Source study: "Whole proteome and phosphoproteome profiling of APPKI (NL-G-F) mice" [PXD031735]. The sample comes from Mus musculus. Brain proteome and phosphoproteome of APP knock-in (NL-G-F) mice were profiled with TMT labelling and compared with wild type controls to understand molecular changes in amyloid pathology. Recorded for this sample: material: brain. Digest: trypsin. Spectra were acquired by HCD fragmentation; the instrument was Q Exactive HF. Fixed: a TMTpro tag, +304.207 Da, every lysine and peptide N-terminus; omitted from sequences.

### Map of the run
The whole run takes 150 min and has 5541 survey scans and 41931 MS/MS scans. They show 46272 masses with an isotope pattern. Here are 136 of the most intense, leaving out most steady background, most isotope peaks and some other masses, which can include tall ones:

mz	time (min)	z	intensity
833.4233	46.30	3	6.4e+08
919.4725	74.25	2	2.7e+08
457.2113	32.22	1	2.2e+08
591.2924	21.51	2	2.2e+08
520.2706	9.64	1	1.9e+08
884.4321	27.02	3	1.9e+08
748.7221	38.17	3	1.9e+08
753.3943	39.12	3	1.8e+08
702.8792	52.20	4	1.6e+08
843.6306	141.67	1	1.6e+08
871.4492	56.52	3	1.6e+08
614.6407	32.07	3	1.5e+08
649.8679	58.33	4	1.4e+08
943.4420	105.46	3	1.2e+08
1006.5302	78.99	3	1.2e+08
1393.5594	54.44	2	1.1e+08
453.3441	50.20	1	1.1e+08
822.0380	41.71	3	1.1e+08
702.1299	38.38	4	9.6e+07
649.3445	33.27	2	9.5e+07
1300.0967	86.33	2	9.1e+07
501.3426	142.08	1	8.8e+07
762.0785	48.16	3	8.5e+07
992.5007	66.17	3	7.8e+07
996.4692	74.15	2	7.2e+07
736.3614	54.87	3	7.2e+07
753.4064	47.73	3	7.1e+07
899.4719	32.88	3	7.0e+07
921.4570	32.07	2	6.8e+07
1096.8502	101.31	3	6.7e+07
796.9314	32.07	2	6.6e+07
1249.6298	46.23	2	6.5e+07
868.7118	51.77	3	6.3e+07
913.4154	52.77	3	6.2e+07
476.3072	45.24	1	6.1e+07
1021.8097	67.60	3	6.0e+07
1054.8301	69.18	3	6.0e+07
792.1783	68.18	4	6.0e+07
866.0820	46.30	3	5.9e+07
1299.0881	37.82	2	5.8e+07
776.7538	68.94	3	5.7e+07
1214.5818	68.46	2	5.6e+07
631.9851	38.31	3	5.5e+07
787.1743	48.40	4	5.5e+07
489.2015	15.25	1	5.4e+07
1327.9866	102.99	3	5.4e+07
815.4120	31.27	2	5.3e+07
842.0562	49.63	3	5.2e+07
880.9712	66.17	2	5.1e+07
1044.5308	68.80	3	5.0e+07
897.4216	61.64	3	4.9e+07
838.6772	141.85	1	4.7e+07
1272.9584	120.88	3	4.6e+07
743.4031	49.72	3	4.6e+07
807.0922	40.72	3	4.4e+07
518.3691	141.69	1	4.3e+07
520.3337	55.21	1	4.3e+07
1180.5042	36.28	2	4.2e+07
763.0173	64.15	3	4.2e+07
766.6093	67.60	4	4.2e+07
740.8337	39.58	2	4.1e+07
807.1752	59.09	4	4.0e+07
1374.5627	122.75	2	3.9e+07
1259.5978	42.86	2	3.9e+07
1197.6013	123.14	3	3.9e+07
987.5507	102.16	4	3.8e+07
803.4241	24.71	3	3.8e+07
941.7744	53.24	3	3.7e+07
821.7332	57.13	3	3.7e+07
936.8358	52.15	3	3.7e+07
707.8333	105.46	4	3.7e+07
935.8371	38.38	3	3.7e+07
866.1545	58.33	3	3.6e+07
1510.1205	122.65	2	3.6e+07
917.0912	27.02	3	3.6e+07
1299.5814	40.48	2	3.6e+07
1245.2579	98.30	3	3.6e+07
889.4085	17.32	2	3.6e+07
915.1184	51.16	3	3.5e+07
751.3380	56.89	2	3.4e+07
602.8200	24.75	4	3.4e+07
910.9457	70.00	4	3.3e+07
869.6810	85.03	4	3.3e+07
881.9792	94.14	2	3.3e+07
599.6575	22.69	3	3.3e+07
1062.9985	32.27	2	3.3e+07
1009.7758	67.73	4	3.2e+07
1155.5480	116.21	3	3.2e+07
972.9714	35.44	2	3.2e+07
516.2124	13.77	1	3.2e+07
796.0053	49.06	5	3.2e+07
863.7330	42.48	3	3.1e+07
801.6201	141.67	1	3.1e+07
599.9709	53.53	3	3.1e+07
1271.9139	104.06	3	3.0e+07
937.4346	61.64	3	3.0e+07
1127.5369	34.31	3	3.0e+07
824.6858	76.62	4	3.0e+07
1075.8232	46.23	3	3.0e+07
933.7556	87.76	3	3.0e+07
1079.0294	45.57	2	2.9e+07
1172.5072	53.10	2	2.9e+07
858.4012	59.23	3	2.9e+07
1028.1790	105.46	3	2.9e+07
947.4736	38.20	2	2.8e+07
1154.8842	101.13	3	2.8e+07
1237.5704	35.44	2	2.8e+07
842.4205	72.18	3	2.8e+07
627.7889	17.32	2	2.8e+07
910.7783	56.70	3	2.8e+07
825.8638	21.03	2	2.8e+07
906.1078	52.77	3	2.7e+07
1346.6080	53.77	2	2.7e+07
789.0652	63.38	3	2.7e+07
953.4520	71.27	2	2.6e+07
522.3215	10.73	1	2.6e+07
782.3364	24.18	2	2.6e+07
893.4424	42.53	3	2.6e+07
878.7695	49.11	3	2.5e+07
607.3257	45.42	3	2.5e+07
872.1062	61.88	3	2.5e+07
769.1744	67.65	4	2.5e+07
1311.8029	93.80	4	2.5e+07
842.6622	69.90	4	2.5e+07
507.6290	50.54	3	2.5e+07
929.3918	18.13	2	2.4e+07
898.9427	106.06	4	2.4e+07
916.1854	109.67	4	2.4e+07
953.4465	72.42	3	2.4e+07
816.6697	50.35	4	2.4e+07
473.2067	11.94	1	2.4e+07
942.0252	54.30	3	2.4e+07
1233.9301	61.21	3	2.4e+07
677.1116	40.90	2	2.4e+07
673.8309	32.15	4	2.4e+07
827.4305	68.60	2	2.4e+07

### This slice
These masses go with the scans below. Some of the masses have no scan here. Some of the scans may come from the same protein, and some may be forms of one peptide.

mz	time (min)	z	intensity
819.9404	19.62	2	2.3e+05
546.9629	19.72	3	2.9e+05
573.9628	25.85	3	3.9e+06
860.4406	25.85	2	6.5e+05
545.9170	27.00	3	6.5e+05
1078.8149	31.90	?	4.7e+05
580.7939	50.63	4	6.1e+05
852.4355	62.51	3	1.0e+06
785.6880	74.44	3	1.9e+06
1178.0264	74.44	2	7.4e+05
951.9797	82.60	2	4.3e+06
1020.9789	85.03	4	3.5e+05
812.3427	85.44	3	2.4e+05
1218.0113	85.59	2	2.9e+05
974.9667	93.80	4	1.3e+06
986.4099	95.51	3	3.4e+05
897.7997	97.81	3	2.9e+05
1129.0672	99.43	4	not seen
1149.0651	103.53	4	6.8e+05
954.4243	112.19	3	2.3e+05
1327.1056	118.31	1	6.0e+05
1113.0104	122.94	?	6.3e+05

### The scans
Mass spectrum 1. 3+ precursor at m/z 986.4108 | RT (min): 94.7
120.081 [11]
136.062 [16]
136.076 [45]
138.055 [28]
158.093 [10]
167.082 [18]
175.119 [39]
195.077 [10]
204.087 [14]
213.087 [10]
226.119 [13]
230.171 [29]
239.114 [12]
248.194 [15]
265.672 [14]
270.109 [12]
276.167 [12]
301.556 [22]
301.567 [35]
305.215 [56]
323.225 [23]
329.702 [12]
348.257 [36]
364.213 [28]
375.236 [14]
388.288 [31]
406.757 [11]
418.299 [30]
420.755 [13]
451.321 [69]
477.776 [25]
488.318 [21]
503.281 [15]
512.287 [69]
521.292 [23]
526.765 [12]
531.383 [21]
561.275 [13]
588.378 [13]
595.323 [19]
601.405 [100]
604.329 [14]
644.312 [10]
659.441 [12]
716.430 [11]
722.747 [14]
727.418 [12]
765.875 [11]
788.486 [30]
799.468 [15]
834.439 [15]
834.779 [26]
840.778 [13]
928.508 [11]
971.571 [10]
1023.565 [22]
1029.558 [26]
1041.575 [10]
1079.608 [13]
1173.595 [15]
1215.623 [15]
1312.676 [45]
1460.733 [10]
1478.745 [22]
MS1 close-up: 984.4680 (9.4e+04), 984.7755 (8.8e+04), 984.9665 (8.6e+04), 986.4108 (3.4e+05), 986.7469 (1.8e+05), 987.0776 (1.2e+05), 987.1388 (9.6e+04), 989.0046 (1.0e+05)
Annotated peaks: 175.12: y1 +R | 276.17: y2 +T | 375.24: y3 +V | 488.32: y4 +L | 601.41: y5 +L | 716.43: y6 +D | 158.09: y1-NH3 | 799.47: y7-CH4SO | 928.51: y8-CH4SO | 265.67: b2-H3PO4++ | 329.70: b3-H3PO4++ | 526.77: b6-H3PO4++ | 305.22: whole tag
Peptide: S(+79.97)RQS(+79.97)LNS(+79.97)PSPGET(+79.97)EM(+15.99)DLLVTR, tentative or S(+79.97)RQS(+79.97)LNS(+79.97)PS(+79.97)PGETEM(+15.99)DLLVTR, doubtful or S(+79.97)RQS(+79.97)LNSPS(+79.97)PGET(+79.97)EM(+15.99)DLLVTR, doubtful or S(+79.97)RQSLNS(+79.97)PS(+79.97)PGET(+79.97)EM(+15.99)DLLVTR, doubtful

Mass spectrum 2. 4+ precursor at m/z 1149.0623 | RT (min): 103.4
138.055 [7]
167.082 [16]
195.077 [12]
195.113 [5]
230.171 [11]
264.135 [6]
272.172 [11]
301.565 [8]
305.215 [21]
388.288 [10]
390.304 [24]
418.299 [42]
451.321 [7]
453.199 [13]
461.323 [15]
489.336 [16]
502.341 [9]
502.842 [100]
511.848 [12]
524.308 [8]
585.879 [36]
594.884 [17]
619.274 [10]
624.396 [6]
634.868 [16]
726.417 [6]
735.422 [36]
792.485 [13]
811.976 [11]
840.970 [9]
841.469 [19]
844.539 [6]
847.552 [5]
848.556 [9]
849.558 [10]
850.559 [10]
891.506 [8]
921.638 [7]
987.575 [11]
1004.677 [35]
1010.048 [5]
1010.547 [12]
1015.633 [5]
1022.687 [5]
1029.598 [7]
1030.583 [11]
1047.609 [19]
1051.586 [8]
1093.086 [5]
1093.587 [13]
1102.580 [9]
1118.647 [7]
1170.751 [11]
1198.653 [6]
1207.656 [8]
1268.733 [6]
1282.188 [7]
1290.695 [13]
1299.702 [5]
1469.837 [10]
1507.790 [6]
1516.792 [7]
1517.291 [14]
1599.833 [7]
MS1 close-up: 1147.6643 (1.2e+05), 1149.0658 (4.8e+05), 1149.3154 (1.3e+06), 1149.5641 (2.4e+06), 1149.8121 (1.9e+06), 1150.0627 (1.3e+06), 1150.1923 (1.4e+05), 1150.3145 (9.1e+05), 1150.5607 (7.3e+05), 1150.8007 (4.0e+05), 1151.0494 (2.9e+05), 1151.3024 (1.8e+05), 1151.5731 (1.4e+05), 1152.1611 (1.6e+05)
Annotated peaks: 272.17: y2 +PR | 624.40: y5 +PVR | 792.49: y7 +PA | 1047.61: y10 +PAS | 524.31: y10++ | 1118.65: y11 +A | 1469.84: y14 +HTL | 735.42: y14++ | 840.97: y16++ +PN | 418.30: b1 +I | 489.34: b2 +A | 921.64: b3 +K | 461.32: b3++ | 1022.69: b4 +T | 511.85: b4++ | 1029.60: y10-H2O | 1030.58: y10-NH3 | 726.42: y14-H2O++ | 1010.05: y20-H3PO4++ | 1004.68: b4-H2O | 502.84: b4-H2O++ | 1268.73: b6-H2O | 594.88: b6-H3PO4++ | 634.87: b6-H2O++ | 390.30: a1 | 195.11: int PP | 453.20: int PPEE | 305.22: whole tag | 1010.55: y20-H3PO4++ M+1
Peptide: IAKTPS(+79.97)PPEEPS(+79.97)PLPS(+79.97)PTAS(+79.97)PNHTLAPASPAPVRPR, doubtful or IAKT(+79.97)PS(+79.97)PPEEPSPLPS(+79.97)PTAS(+79.97)PNHTLAPASPAPVRPR, doubtful or IAKT(+79.97)PS(+79.97)PPEEPS(+79.97)PLPSPTAS(+79.97)PNHTLAPASPAPVRPR, doubtful or IAKTPS(+79.97)PPEEPS(+79.97)PLPS(+79.97)PT(+79.97)ASPNHTLAPASPAPVRPR, doubtful

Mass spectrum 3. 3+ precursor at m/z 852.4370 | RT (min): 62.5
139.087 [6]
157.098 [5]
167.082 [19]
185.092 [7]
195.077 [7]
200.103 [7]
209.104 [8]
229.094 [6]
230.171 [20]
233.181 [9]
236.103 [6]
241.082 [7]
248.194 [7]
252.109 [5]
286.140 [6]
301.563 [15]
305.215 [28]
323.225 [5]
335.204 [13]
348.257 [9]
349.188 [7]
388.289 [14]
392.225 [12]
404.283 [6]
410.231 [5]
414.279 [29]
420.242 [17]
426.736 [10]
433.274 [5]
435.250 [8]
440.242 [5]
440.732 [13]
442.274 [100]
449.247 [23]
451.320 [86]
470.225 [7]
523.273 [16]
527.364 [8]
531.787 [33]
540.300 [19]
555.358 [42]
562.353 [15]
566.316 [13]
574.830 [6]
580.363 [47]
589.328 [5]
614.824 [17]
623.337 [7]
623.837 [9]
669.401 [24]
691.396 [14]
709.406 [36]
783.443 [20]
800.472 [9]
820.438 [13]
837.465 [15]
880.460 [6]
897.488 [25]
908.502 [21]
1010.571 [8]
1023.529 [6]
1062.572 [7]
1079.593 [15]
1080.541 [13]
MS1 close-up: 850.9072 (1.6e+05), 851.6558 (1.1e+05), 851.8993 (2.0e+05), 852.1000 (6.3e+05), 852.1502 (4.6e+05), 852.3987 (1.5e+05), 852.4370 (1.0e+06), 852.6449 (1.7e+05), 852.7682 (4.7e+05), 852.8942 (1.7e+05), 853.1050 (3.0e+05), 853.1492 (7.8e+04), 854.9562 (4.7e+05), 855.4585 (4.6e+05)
Annotated peaks: 451.32: y1 +K | 580.36: y2 +E | 709.41: y3 +E | 837.47: y4 +Q | 908.50: y5 +A | 1023.53: y6 +D | 1080.54: y7 +G | 442.27: b1 +H | 555.36: b2 +I | 669.40: b3 +N | 335.20: b3++ | 783.44: b4 +N | 392.23: b4++ | 897.49: b5 +N | 449.25: b5++ | 1010.57: b6 +L | 562.35: y2-H2O | 691.40: y3-H2O | 820.44: y4-NH3 | 410.23: y4-H2O++ | 880.46: b5-NH3 | 440.24: b5-H2O++ | 440.73: b5-NH3++ | 1079.59: b7-H3PO4 | 540.30: b7-H3PO4++ | 414.28: a1 | 527.36: a2 | 157.10: int PS-CO | 167.08: int PS-H2O | 185.09: int PS | 200.10: int AQ | 229.09: int NN | 286.14: int LGD | 470.23: int PSLGD | 305.22: whole tag
Peptide: HINNNLS(+79.97)PSLGDAQEEK at M+1, confident

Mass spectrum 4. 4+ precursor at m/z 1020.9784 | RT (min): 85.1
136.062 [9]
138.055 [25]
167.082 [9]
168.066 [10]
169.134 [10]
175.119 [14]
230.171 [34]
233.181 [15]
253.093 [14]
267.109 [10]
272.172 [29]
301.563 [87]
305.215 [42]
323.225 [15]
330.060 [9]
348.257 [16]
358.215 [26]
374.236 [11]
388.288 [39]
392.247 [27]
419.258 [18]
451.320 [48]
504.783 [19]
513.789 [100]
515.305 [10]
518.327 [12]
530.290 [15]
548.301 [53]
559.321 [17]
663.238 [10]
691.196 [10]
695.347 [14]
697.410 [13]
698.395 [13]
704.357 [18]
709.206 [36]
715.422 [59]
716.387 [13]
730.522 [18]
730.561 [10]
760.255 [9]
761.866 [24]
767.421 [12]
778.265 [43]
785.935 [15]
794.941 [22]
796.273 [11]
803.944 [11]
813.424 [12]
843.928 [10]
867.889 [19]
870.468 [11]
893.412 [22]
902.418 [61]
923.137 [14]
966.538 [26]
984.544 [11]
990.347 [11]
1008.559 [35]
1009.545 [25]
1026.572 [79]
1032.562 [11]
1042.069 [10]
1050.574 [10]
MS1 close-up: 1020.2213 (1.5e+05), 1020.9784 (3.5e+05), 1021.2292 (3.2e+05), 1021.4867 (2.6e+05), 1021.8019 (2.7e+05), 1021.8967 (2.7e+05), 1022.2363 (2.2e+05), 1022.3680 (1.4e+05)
Annotated peaks: 175.12: y1 +R | 272.17: y2 +P | 515.31: y4 +SR | 715.42: y6 +SI | 358.22: y6++ | 1026.57: y9 +PVD | 513.79: y9++ | 704.36: y12++ +EHD | 761.87: y13++ +D | 392.25: b1 +S | 843.93: b9++ | 697.41: y6-H2O | 698.40: y6-NH3 | 813.42: y7-NH3 | 1008.56: y9-H2O | 1009.55: y9-NH3 | 504.78: y9-H2O++ | 695.35: y12-H2O++ | 902.42: y16-H3PO4++ | 548.30: b3-H3PO4 | 794.94: b9-H3PO4++ | 253.09: int HD | 267.11: int EH | 305.22: whole tag
Peptide: SSS(+79.97)PTSHWKPLAPDPS(+79.97)DDEHDPVDSISRPR, leaning or SS(+79.97)SPTSHWKPLAPDPS(+79.97)DDEHDPVDSISRPR, doubtful

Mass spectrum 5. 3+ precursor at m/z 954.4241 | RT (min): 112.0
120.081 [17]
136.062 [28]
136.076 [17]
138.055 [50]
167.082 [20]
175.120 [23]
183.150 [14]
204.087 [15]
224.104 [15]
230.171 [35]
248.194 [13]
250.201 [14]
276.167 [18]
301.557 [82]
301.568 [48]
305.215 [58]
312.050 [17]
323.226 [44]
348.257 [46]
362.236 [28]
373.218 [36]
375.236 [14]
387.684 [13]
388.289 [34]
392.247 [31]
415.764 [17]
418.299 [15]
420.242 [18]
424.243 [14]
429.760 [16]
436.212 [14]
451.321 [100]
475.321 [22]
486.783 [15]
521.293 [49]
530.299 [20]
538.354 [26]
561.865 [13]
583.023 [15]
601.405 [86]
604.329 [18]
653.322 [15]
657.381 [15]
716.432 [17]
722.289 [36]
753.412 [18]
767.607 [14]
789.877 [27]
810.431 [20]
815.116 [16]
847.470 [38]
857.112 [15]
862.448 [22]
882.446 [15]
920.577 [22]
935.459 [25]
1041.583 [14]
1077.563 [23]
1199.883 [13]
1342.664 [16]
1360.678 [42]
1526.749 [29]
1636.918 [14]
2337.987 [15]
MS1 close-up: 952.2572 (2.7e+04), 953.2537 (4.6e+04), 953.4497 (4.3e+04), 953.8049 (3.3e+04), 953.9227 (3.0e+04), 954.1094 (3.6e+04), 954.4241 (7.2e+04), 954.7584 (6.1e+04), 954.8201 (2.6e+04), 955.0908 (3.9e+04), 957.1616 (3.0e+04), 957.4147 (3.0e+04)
Annotated peaks: 175.12: y1 +R | 276.17: y2 +T | 375.24: y3 +V | 601.41: y5 +LL | 716.43: y6 +D | 847.47: y7 +M | 424.24: y7++ | 1077.56: y9 +TE | 1360.68: y12 +PGE | 392.25: b1 +S | 1342.66: y12-H2O | 1526.75: y14-H3PO4 | 373.22: b4-H3PO4++ | 429.76: b5-H3PO4++ | 486.78: b6-H3PO4++ | 305.22: whole tag
Peptide: SRQS(+79.97)LNS(+79.97)PS(+79.97)PGETEMDLLVTR, fairly confident

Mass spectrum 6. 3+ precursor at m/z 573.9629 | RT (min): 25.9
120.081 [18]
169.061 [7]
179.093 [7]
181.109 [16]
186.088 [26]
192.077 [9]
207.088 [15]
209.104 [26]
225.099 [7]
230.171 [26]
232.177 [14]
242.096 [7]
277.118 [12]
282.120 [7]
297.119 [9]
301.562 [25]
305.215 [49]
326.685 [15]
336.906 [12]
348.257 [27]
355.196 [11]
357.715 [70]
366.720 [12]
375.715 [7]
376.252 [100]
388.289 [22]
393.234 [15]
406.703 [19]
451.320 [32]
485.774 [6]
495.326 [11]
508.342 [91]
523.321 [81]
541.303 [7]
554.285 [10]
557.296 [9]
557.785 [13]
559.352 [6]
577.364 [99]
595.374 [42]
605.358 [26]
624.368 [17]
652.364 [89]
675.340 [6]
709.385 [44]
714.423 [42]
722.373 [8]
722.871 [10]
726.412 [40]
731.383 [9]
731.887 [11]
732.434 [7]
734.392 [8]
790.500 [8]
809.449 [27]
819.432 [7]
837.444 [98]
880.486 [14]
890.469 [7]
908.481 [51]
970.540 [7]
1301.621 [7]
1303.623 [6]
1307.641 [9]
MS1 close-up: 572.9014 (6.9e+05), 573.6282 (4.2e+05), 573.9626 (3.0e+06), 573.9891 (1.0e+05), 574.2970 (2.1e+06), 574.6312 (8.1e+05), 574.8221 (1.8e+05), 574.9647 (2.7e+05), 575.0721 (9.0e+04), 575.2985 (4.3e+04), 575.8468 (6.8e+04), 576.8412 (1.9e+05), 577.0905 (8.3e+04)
Annotated peaks: 451.32: y1 +K | 508.34: y2 +G | 675.34: y3 +S(+79.97) | 406.70: y4++ +H | 376.25: b1 +A | 523.32: b2 +F | 652.36: b3 +E | 709.39: b4 +G | 837.44: b5 +Q | 908.48: b6 +A | 577.36: y3-H3PO4 | 714.42: y4-H3PO4 | 357.72: y4-H3PO4++ | 393.23: y5-H3PO4++ | 970.54: y7-H3PO4 | 485.77: y7-H3PO4++ | 819.43: b5-H2O | 890.47: b6-H2O | 557.79: b8-H3PO4++ | 348.26: a1 | 495.33: a2 | 624.37: a3 | 809.45: a5 | 880.49: a6 | 541.30: prec-H3PO4+++ | 181.11: int AH-CO | 186.09: int GQ | 209.10: int AH | 277.12: int FE | 120.08: immonium F | 305.22: whole tag
Peptide: AFEGQAHS(+79.97)GK, confident

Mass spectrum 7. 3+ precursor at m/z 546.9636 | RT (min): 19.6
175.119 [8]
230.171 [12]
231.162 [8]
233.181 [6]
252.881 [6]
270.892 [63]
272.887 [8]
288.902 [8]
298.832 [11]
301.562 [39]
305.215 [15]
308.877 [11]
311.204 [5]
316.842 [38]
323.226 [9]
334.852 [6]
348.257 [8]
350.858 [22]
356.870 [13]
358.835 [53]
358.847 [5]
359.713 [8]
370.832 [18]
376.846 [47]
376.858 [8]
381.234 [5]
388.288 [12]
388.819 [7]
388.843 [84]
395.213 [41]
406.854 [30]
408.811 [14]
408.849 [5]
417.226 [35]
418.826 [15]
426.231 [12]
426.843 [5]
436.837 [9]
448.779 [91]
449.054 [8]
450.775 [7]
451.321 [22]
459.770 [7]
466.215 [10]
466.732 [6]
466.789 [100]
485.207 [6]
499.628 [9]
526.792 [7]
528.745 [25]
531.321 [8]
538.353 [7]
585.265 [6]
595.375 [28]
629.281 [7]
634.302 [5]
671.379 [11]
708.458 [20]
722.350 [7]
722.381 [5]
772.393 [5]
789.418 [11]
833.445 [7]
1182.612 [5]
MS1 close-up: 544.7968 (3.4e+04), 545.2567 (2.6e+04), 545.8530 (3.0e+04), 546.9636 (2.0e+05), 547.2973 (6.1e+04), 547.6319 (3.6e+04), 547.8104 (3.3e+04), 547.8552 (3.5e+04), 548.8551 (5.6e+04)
Annotated peaks: 451.32: y1 +K | 538.35: y2 +S | 595.38: y3 +G | 708.46: y4 +I | 231.16: b1++ +R | 466.22: b5++ | 531.32: b2-NH3 | 359.71: b4-H3PO4++ | 833.45: b5-H3PO4 | 417.23: b5-H3PO4++ | 305.22: whole tag
Peptide: RSTS(+79.97)DIGSK, leaning or RST(+79.97)SDIGSK, doubtful

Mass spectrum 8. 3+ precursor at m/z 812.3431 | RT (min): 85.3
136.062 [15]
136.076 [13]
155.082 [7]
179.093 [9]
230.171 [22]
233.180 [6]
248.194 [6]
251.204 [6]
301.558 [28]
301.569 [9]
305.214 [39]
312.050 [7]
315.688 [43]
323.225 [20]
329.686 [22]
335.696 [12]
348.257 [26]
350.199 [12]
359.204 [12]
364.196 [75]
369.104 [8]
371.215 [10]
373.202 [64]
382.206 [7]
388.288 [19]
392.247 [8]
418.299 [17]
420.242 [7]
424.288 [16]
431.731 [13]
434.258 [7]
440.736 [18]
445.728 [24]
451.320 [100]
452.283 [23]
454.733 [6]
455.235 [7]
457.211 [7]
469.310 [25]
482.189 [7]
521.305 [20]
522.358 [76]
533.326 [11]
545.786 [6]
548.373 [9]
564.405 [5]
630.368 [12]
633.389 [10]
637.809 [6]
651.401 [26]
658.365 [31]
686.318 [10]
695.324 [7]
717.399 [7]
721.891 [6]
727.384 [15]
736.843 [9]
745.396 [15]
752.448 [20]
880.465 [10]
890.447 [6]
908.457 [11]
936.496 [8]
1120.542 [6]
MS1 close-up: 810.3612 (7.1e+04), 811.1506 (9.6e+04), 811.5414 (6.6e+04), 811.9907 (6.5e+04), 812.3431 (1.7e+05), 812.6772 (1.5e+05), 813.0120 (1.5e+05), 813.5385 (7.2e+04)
Annotated peaks: 451.32: y1 +K | 522.36: y2 +A | 651.40: y3 +E | 752.45: y4 +T | 452.28: b1 +F | 633.39: y3-H2O | 936.50: y6-H3PO4 | 521.31: b2-H3PO4 | 658.37: b3-H3PO4 | 329.69: b3-H3PO4++ | 745.40: b4-H3PO4 | 373.20: b4-H3PO4++ | 908.46: b5-H3PO4 | 454.73: b5-H3PO4++ | 424.29: a1 | 136.08: immonium Y | 305.21: whole tag
Peptide: FS(+79.97)HSYLS(+79.97)DS(+79.97)DTEAK, fairly confident

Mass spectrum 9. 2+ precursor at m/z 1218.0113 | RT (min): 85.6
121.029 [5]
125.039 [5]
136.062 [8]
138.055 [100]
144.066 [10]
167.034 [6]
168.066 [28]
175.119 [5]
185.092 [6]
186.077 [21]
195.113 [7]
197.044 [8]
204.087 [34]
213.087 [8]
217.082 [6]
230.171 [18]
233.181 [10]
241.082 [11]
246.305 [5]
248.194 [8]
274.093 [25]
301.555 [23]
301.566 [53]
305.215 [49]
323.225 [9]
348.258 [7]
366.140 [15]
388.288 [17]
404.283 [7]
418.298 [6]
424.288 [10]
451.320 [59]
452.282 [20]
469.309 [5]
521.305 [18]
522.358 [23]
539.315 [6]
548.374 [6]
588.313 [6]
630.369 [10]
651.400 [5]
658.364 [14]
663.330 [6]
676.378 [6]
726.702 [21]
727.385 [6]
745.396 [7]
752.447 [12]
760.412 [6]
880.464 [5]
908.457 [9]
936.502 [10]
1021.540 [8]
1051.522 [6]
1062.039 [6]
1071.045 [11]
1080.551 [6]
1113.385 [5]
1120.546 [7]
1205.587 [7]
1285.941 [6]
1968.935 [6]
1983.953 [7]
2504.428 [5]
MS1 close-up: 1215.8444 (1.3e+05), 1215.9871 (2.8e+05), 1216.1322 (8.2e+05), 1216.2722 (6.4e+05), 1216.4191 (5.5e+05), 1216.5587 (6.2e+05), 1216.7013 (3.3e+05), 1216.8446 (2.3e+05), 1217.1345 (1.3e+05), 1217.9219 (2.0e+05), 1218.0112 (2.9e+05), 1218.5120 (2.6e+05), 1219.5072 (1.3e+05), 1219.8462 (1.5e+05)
The same neutral mass as scan 8, at another charge and at about the same time. A modification may sit on another residue here, which would move the fragments between the two sites. Shared peaks include that scan's b1, y1, y2, y3 and y4.
Annotated peaks: 451.32: y1 +K | 522.36: y2 +A | 651.40: y3 +E | 752.45: y4 +T | 452.28: b1 +F | 539.32: b2 +S | 676.38: b3 +H | 936.50: y6-H3PO4 | 1051.52: y7-H3PO4 | 521.31: b2-H2O | 658.36: b3-H2O | 745.40: b4-H3PO4 | 908.46: b5-H3PO4 | 1021.54: b6-H3PO4 | 424.29: a1 | 305.22: whole tag
Peptide: FSHS(+79.97)YLS(+79.97)DS(+79.97)DTEAK, fairly confident

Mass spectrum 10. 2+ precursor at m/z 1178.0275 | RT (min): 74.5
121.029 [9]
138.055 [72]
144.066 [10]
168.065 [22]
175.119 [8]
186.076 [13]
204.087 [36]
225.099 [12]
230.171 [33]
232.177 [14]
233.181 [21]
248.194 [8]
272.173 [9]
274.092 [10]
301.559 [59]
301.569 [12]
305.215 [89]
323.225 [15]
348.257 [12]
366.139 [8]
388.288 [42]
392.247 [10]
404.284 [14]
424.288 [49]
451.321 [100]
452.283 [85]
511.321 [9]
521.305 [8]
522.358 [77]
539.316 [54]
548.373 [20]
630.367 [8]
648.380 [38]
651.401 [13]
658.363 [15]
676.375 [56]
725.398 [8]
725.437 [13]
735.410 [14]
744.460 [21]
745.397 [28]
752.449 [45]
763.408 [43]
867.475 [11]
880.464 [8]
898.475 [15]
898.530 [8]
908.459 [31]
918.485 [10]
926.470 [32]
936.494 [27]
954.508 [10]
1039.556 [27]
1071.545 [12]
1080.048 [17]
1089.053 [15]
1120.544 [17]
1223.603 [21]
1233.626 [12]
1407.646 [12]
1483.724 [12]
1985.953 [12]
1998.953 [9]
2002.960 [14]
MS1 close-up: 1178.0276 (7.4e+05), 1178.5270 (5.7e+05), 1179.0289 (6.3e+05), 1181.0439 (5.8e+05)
Relative to scan 8, the neutral mass is about 79.97 Da lighter. Recurring here: that scan's b1, y1, y2, y3 and y4.
Annotated peaks: 451.32: y1 +K | 522.36: y2 +A | 651.40: y3 +E | 752.45: y4 +T | 867.48: y5 +D | 452.28: b1 +F | 539.32: b2 +S | 676.38: b3 +H | 763.41: b4 +S | 926.47: b5 +Y | 1039.56: b6 +L | 936.49: y6-H3PO4 | 521.31: b2-H2O | 658.36: b3-H2O | 745.40: b4-H2O | 908.46: b5-H2O | 1223.60: b8-H3PO4 | 424.29: a1 | 511.32: a2 | 648.38: a3 | 735.41: a4 | 898.48: a5 | 225.10: int SH | 305.22: whole tag
Peptide: FSHSYLS(+79.97)DS(+79.97)DTEAK, confident

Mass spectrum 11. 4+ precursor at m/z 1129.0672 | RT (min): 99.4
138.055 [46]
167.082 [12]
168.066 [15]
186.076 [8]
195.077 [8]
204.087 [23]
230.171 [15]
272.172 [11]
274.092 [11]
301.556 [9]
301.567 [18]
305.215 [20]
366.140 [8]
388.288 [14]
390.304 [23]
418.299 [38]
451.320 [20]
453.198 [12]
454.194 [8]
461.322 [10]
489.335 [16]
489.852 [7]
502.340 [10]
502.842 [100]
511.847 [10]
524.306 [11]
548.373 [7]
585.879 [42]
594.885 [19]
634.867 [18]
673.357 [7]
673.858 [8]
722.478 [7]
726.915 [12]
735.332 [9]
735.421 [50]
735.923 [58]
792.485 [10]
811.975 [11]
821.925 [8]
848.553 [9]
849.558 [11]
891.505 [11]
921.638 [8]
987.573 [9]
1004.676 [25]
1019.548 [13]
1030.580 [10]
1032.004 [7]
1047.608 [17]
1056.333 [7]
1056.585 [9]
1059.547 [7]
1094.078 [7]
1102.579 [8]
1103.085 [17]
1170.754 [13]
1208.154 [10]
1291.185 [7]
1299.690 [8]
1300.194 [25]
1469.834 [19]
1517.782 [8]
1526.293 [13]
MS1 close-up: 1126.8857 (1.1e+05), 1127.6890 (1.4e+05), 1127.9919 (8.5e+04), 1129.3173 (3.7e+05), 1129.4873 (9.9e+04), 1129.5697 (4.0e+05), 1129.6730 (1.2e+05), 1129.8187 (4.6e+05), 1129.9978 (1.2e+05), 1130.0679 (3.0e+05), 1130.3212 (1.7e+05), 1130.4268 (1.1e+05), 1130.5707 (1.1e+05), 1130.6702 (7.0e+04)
Annotated peaks: 272.17: y2 +PR | 792.49: y7 | 1047.61: y10 +PAS | 524.31: y10++ | 1469.83: y14 | 735.42: y14++ | 418.30: b1 +I | 489.34: b2 +A | 921.64: b3 +K | 461.32: b3++ | 1030.58: y10-NH3 | 1102.58: y22-NH3++ | 1004.68: b4-H3PO4 | 502.84: b4-H3PO4++ | 634.87: b6-H3PO4++ | 390.30: a1 | 453.20: int PPEE | 305.22: whole tag | 735.92: y14++ M+1 | 1103.09: y22-NH3++ M+1
Peptide: IAKT(+79.97)PS(+79.97)PPEEPS(+79.97)PLPSPTASPNHTLAPASPAPVRPR, doubtful or IAKT(+79.97)PS(+79.97)PPEEPSPLPS(+79.97)PTASPNHTLAPASPAPVRPR, doubtful or IAKT(+79.97)PS(+79.97)PPEEPSPLPSPTAS(+79.97)PNHTLAPASPAPVRPR, doubtful or IAKT(+79.97)PSPPEEPS(+79.97)PLPS(+79.97)PTASPNHTLAPASPAPVRPR, doubtful

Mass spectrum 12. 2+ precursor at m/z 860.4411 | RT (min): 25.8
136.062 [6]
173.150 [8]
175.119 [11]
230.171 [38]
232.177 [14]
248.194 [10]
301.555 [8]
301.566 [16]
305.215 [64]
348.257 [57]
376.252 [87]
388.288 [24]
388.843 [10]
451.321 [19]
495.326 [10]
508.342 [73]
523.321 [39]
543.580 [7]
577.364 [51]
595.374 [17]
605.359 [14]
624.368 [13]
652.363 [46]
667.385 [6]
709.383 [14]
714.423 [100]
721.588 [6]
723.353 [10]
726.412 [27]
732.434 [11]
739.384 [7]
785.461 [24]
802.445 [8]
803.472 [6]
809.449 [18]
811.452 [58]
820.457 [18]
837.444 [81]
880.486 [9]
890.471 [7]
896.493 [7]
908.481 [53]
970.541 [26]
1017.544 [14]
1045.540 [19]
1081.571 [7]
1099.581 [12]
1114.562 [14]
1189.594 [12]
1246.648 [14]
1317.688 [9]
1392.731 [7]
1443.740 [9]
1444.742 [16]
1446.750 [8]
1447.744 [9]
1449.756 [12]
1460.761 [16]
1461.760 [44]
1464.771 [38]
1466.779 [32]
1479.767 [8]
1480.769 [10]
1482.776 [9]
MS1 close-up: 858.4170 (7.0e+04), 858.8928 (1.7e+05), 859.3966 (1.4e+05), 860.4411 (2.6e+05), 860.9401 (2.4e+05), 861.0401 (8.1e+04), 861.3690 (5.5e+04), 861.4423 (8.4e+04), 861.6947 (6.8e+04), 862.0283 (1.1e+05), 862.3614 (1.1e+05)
The same neutral mass as scan 6, at another charge and at about the same time. Shared peaks include that scan's b1, b2, b3, b4, b5, b6, y1 and y2.
Annotated peaks: 451.32: y1 +K | 508.34: y2 +G | 376.25: b1 +A | 523.32: b2 +F | 652.36: b3 +E | 709.38: b4 +G | 837.44: b5 +Q | 908.48: b6 +A | 1045.54: b7 +H | 577.36: y3-H3PO4 | 714.42: y4-H3PO4 | 785.46: y5-H3PO4 | 970.54: y7-H3PO4 | 1099.58: y8-H3PO4 | 1246.65: y9-H3PO4 | 890.47: b6-H2O | 1114.56: b8-H3PO4 | 348.26: a1 | 495.33: a2 | 624.37: a3 | 809.45: a5 | 880.49: a6 | 1017.54: a7 | 811.45: prec-H3PO4++ | 305.22: whole tag
Peptide: AFEGQAHS(+79.97)GK, confident

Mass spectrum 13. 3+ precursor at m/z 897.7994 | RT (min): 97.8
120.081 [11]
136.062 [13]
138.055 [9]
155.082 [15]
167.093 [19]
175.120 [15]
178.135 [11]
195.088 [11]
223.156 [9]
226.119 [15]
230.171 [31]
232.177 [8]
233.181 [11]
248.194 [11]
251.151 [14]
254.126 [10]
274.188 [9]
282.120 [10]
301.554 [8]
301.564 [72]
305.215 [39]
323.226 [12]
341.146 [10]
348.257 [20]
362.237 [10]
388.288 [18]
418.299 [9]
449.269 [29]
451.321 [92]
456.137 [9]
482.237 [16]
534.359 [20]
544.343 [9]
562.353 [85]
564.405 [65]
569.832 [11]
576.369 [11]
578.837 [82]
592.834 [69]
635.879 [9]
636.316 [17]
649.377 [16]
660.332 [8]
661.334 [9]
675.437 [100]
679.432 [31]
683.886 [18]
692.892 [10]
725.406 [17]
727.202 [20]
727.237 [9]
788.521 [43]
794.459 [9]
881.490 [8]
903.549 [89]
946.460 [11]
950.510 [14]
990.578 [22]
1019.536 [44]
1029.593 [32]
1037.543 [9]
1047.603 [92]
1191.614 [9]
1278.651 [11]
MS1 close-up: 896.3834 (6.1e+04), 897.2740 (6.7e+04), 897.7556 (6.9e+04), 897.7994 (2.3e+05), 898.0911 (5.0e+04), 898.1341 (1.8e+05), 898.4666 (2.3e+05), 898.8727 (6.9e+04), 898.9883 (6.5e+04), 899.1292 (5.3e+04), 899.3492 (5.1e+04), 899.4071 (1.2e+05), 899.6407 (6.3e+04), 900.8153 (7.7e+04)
Annotated peaks: 451.32: y1 +K | 564.41: y2 +L | 679.43: y3 +D | 794.46: y4 +D | 881.49: y5 +S | 362.24: b1 +G | 449.27: b2 +S | 562.35: b3 +I | 675.44: b4 +I | 788.52: b5 +L | 903.55: b6 +D | 990.58: b7 +S | 1047.60: b8 +G | 592.83: b9++ +H | 649.38: b10++ +L | 692.89: b11++ +S | 950.51: y6-H3PO4 | 1037.54: y7-H3PO4 | 544.34: b3-H2O | 1029.59: b8-H2O | 683.89: b11-H2O++ | 534.36: a3 | 167.09: int GH-CO | 195.09: int GH | 223.16: int HL-CO | 251.15: int HL | 282.12: int SGH | 305.22: whole tag
Peptide: GSIILDSGHLSTASS(+79.97)SDDLK, leaning or GSIILDSGHLSTAS(+79.97)SSDDLK, doubtful or GSIILDSGHLSTASSS(+79.97)DDLK, doubtful or GSIILDSGHLS(+79.97)TASSSDDLK, doubtful

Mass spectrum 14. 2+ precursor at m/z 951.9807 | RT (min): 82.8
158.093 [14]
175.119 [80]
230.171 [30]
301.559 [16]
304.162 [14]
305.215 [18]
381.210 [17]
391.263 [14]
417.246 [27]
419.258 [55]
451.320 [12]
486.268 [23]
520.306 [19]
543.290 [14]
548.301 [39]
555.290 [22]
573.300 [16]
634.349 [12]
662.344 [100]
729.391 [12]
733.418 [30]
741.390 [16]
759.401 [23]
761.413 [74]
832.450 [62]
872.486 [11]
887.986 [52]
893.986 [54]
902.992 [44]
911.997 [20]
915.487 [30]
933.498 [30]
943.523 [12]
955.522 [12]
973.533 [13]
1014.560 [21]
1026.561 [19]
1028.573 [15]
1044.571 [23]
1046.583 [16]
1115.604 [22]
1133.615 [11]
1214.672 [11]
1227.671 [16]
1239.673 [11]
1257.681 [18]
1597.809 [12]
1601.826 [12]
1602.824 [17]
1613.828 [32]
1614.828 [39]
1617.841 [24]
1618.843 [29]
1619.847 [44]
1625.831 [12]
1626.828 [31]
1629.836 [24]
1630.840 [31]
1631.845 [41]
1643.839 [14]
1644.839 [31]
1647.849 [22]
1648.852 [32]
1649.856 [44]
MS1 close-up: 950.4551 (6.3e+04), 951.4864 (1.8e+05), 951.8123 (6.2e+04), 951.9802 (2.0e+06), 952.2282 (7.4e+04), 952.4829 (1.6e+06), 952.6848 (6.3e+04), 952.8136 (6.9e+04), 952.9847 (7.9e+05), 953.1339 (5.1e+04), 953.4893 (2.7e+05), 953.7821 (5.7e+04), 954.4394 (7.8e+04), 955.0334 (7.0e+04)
Annotated peaks: 175.12: y1 +R | 304.16: y2 +E | 417.25: y3 +L | 419.26: b1 +N | 548.30: b2 +E | 662.34: b3 +N | 761.41: b4 +V | 832.45: b5 +A | 933.50: b6 +T | 1046.58: b7 +L | 1133.62: b8 +S | 158.09: y1-NH3 | 486.27: y4-H3PO4 | 573.30: y5-H3PO4 | 759.40: y7-H3PO4 | 872.49: y8-H3PO4 | 973.53: y9-H3PO4 | 1044.57: y10-H3PO4 | 1257.68: y12-H3PO4 | 915.49: b6-H2O | 1028.57: b7-H2O | 1115.60: b8-H2O | 1214.67: b9-H2O | 391.26: a1 | 520.31: a2 | 634.35: a3 | 733.42: a4 | 902.99: prec-H3PO4++ | 305.22: whole tag
Peptide: NENVATLSVSS(+79.97)LER, fairly confident

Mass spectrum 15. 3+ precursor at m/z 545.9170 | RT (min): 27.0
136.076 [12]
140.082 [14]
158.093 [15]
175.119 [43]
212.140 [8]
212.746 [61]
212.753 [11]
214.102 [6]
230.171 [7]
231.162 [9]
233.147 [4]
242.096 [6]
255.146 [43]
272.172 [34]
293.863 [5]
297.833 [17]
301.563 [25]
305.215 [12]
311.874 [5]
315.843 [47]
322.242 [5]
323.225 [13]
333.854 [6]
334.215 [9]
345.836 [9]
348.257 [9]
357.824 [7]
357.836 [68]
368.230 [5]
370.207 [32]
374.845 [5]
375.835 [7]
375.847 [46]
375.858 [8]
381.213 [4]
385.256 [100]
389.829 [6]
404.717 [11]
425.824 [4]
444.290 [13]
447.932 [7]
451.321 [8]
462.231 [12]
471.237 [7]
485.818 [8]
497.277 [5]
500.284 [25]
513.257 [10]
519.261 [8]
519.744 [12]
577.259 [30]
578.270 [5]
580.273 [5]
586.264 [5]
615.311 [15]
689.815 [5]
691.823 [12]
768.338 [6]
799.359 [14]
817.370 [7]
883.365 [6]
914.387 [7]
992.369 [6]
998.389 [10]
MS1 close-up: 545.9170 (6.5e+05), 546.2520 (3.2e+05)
Annotated peaks: 175.12: y1 +R | 272.17: y2 +P | 385.26: y3 +L | 500.28: y4 +D | 615.31: y5 +D | 231.16: b1++ +R | 370.21: b3++ +YD | 158.09: y1-NH3 | 255.15: y2-NH3 | 368.23: y3-NH3 | 799.36: y7-H3PO4 | 914.39: y8-H3PO4 | 404.72: b4-H3PO4++ | 462.23: b5-H3PO4++ | 519.74: b6-H3PO4++ | 577.26: b7-H3PO4++ | 513.26: prec-H3PO4+++ | 136.08: immonium Y | 305.22: whole tag
Peptide: RYDS(+79.97)DDDLPR, confident

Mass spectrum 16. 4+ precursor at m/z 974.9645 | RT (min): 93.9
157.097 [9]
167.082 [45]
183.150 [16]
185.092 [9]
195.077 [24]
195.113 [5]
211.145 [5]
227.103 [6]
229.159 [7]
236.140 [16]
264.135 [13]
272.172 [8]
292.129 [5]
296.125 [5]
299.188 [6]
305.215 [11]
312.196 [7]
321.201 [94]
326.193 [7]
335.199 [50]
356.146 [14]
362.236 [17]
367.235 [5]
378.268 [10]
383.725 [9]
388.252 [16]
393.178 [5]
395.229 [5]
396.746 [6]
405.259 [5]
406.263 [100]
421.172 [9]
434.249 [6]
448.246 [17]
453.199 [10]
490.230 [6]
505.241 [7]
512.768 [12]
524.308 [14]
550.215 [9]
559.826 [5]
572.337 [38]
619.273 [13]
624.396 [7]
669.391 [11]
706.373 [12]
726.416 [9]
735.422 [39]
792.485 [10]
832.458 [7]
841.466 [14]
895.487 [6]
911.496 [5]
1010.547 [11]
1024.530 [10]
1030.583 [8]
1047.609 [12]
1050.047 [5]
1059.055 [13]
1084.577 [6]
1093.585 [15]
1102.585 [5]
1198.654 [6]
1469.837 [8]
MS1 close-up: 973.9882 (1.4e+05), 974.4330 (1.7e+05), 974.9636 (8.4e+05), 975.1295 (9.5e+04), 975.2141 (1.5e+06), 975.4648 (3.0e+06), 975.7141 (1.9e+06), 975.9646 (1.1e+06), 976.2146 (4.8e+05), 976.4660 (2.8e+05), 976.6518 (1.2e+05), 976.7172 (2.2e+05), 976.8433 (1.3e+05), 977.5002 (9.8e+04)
Annotated peaks: 272.17: y2 +PR | 624.40: y5 +PVR | 792.49: y7 +PA | 396.75: y7++ | 1047.61: y10 +PAS | 524.31: y10++ | 559.83: y11++ +A | 1469.84: y14 +HTL | 735.42: y14++ | 406.26: b1 +T | 1030.58: y10-NH3 | 726.42: y14-H2O++ | 832.46: y16-NH3++ | 572.34: b3-H3PO4 | 669.39: b4-H3PO4 | 895.49: b6-H3PO4 | 1024.53: b7-H3PO4 | 378.27: a1 | 356.15: int PEE | 395.23: int PSPL | 453.20: int PPEE | 305.22: whole tag
Peptide: TPS(+79.97)PPEEPSPLPS(+79.97)PTAS(+79.97)PNHTLAPASPAPVRPR, doubtful or TPS(+79.97)PPEEPS(+79.97)PLPSPTAS(+79.97)PNHTLAPASPAPVRPR, doubtful or TPS(+79.97)PPEEPS(+79.97)PLPS(+79.97)PTASPNHTLAPASPAPVRPR, doubtful or TPS(+79.97)PPEEPSPLPS(+79.97)PT(+79.97)ASPNHTLAPASPAPVRPR, doubtful

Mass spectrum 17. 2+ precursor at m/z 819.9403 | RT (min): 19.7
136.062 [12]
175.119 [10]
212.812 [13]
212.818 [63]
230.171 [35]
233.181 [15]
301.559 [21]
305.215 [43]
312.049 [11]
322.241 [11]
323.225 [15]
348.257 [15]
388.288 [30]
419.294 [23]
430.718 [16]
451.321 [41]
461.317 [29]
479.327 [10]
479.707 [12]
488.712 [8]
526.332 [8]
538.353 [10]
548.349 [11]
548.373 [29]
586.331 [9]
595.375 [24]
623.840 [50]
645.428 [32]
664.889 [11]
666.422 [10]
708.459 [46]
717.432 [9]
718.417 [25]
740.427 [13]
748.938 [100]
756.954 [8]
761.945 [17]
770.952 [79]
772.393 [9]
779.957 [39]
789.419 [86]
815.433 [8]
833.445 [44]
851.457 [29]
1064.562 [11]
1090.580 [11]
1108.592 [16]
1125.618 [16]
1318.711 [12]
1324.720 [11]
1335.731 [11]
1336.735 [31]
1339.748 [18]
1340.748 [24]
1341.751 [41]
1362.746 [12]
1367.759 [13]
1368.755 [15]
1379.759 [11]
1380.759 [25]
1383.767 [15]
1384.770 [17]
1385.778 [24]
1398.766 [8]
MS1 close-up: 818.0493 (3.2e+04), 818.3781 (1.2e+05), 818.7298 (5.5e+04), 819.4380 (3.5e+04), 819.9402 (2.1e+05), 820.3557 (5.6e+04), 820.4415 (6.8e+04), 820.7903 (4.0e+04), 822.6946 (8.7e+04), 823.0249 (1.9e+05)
Annotated peaks: 451.32: y1 +K | 538.35: y2 +S | 595.38: y3 +G | 708.46: y4 +I | 461.32: b1 +R | 548.35: b2 +S | 718.42: b4-H3PO4 | 833.45: b5-H3PO4 | 1090.58: b8-H3PO4 | 770.95: prec-H3PO4++ | 305.22: whole tag
Peptide: RSTS(+79.97)DIGSK, fairly confident or RST(+79.97)SDIGSK, doubtful

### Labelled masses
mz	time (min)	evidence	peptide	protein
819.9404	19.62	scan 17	RSTS(+79.97)DIGSK (site uncertain)	RIKEN cDNA D430041D05 gene (A0A2R8VKG2)
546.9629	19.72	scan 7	RSTS(+79.97)DIGSK (site uncertain)	RIKEN cDNA D430041D05 gene (A0A2R8VKG2)
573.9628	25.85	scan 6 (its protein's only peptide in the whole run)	AFEGQAHS(+79.97)GK	Slc2a3 (rests on one peptide)
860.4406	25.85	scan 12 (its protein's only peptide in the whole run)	AFEGQAHS(+79.97)GK	Slc2a3 (rests on one peptide)
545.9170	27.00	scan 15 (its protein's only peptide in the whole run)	RYDS(+79.97)DDDLPR	Gpr137c (rests on one peptide)
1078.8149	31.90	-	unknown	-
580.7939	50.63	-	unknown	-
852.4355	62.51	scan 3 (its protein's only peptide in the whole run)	HINNNLS(+79.97)PSLGDAQEEK at M+1	Fam171b (rests on one peptide)
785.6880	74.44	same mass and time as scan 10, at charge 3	FSHSYLS(+79.97)DS(+79.97)DTEAK	Myo18a
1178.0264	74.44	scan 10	FSHSYLS(+79.97)DS(+79.97)DTEAK	Myo18a
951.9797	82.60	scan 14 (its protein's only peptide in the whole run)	NENVATLSVSS(+79.97)LER	Adgrb1 (rests on one peptide)
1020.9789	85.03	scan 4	SSS(+79.97)PTSHWKPLAPDPS(+79.97)DDEHDPVDSISRPR (uncertain)	Myo18a, if the peptide is right
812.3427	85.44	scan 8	FS(+79.97)HSYLS(+79.97)DS(+79.97)DTEAK	Myo18a
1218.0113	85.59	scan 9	FSHS(+79.97)YLS(+79.97)DS(+79.97)DTEAK	Myo18a
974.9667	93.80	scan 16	TPS(+79.97)PPEEPSPLPS(+79.97)PTAS(+79.97)PNHTLAPASPAPVRPR (only a guess)	Amph, if the peptide is right
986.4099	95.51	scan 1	S(+79.97)RQS(+79.97)LNS(+79.97)PSPGET(+79.97)EM(+15.99)DLLVTR (site uncertain)	RIKEN cDNA D430041D05 gene (A0A2R8VKG2)
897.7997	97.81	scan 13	GSIILDSGHLSTASS(+79.97)SDDLK (site uncertain)	Myo18a
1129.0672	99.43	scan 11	IAKT(+79.97)PS(+79.97)PPEEPS(+79.97)PLPSPTASPNHTLAPASPAPVRPR (only a guess)	Amph, if the peptide is right
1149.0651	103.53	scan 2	IAKTPS(+79.97)PPEEPS(+79.97)PLPS(+79.97)PTAS(+79.97)PNHTLAPASPAPVRPR (only a guess)	Amph, if the peptide is right
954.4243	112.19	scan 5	SRQS(+79.97)LNS(+79.97)PS(+79.97)PGETEMDLLVTR	RIKEN cDNA D430041D05 gene (A0A2R8VKG2)
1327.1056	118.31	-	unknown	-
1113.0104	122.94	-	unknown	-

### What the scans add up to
- Scans 1, 5, 7 and 17: 2 peptides of RIKEN cDNA D430041D05 gene (D430041D05Rik, A0A2R8VKG2). These scans cover residues 1723-1743 and 1906-1914 of its 2099 residues.
- Scans 8, 9, 10 and 13: 2 peptides of Unconventional myosin-XVIIIa (Myo18a, Q9JMH9). These scans cover residues 88-107 and 2031-2044 of its 2050 residues. Scan 4 may belong here too.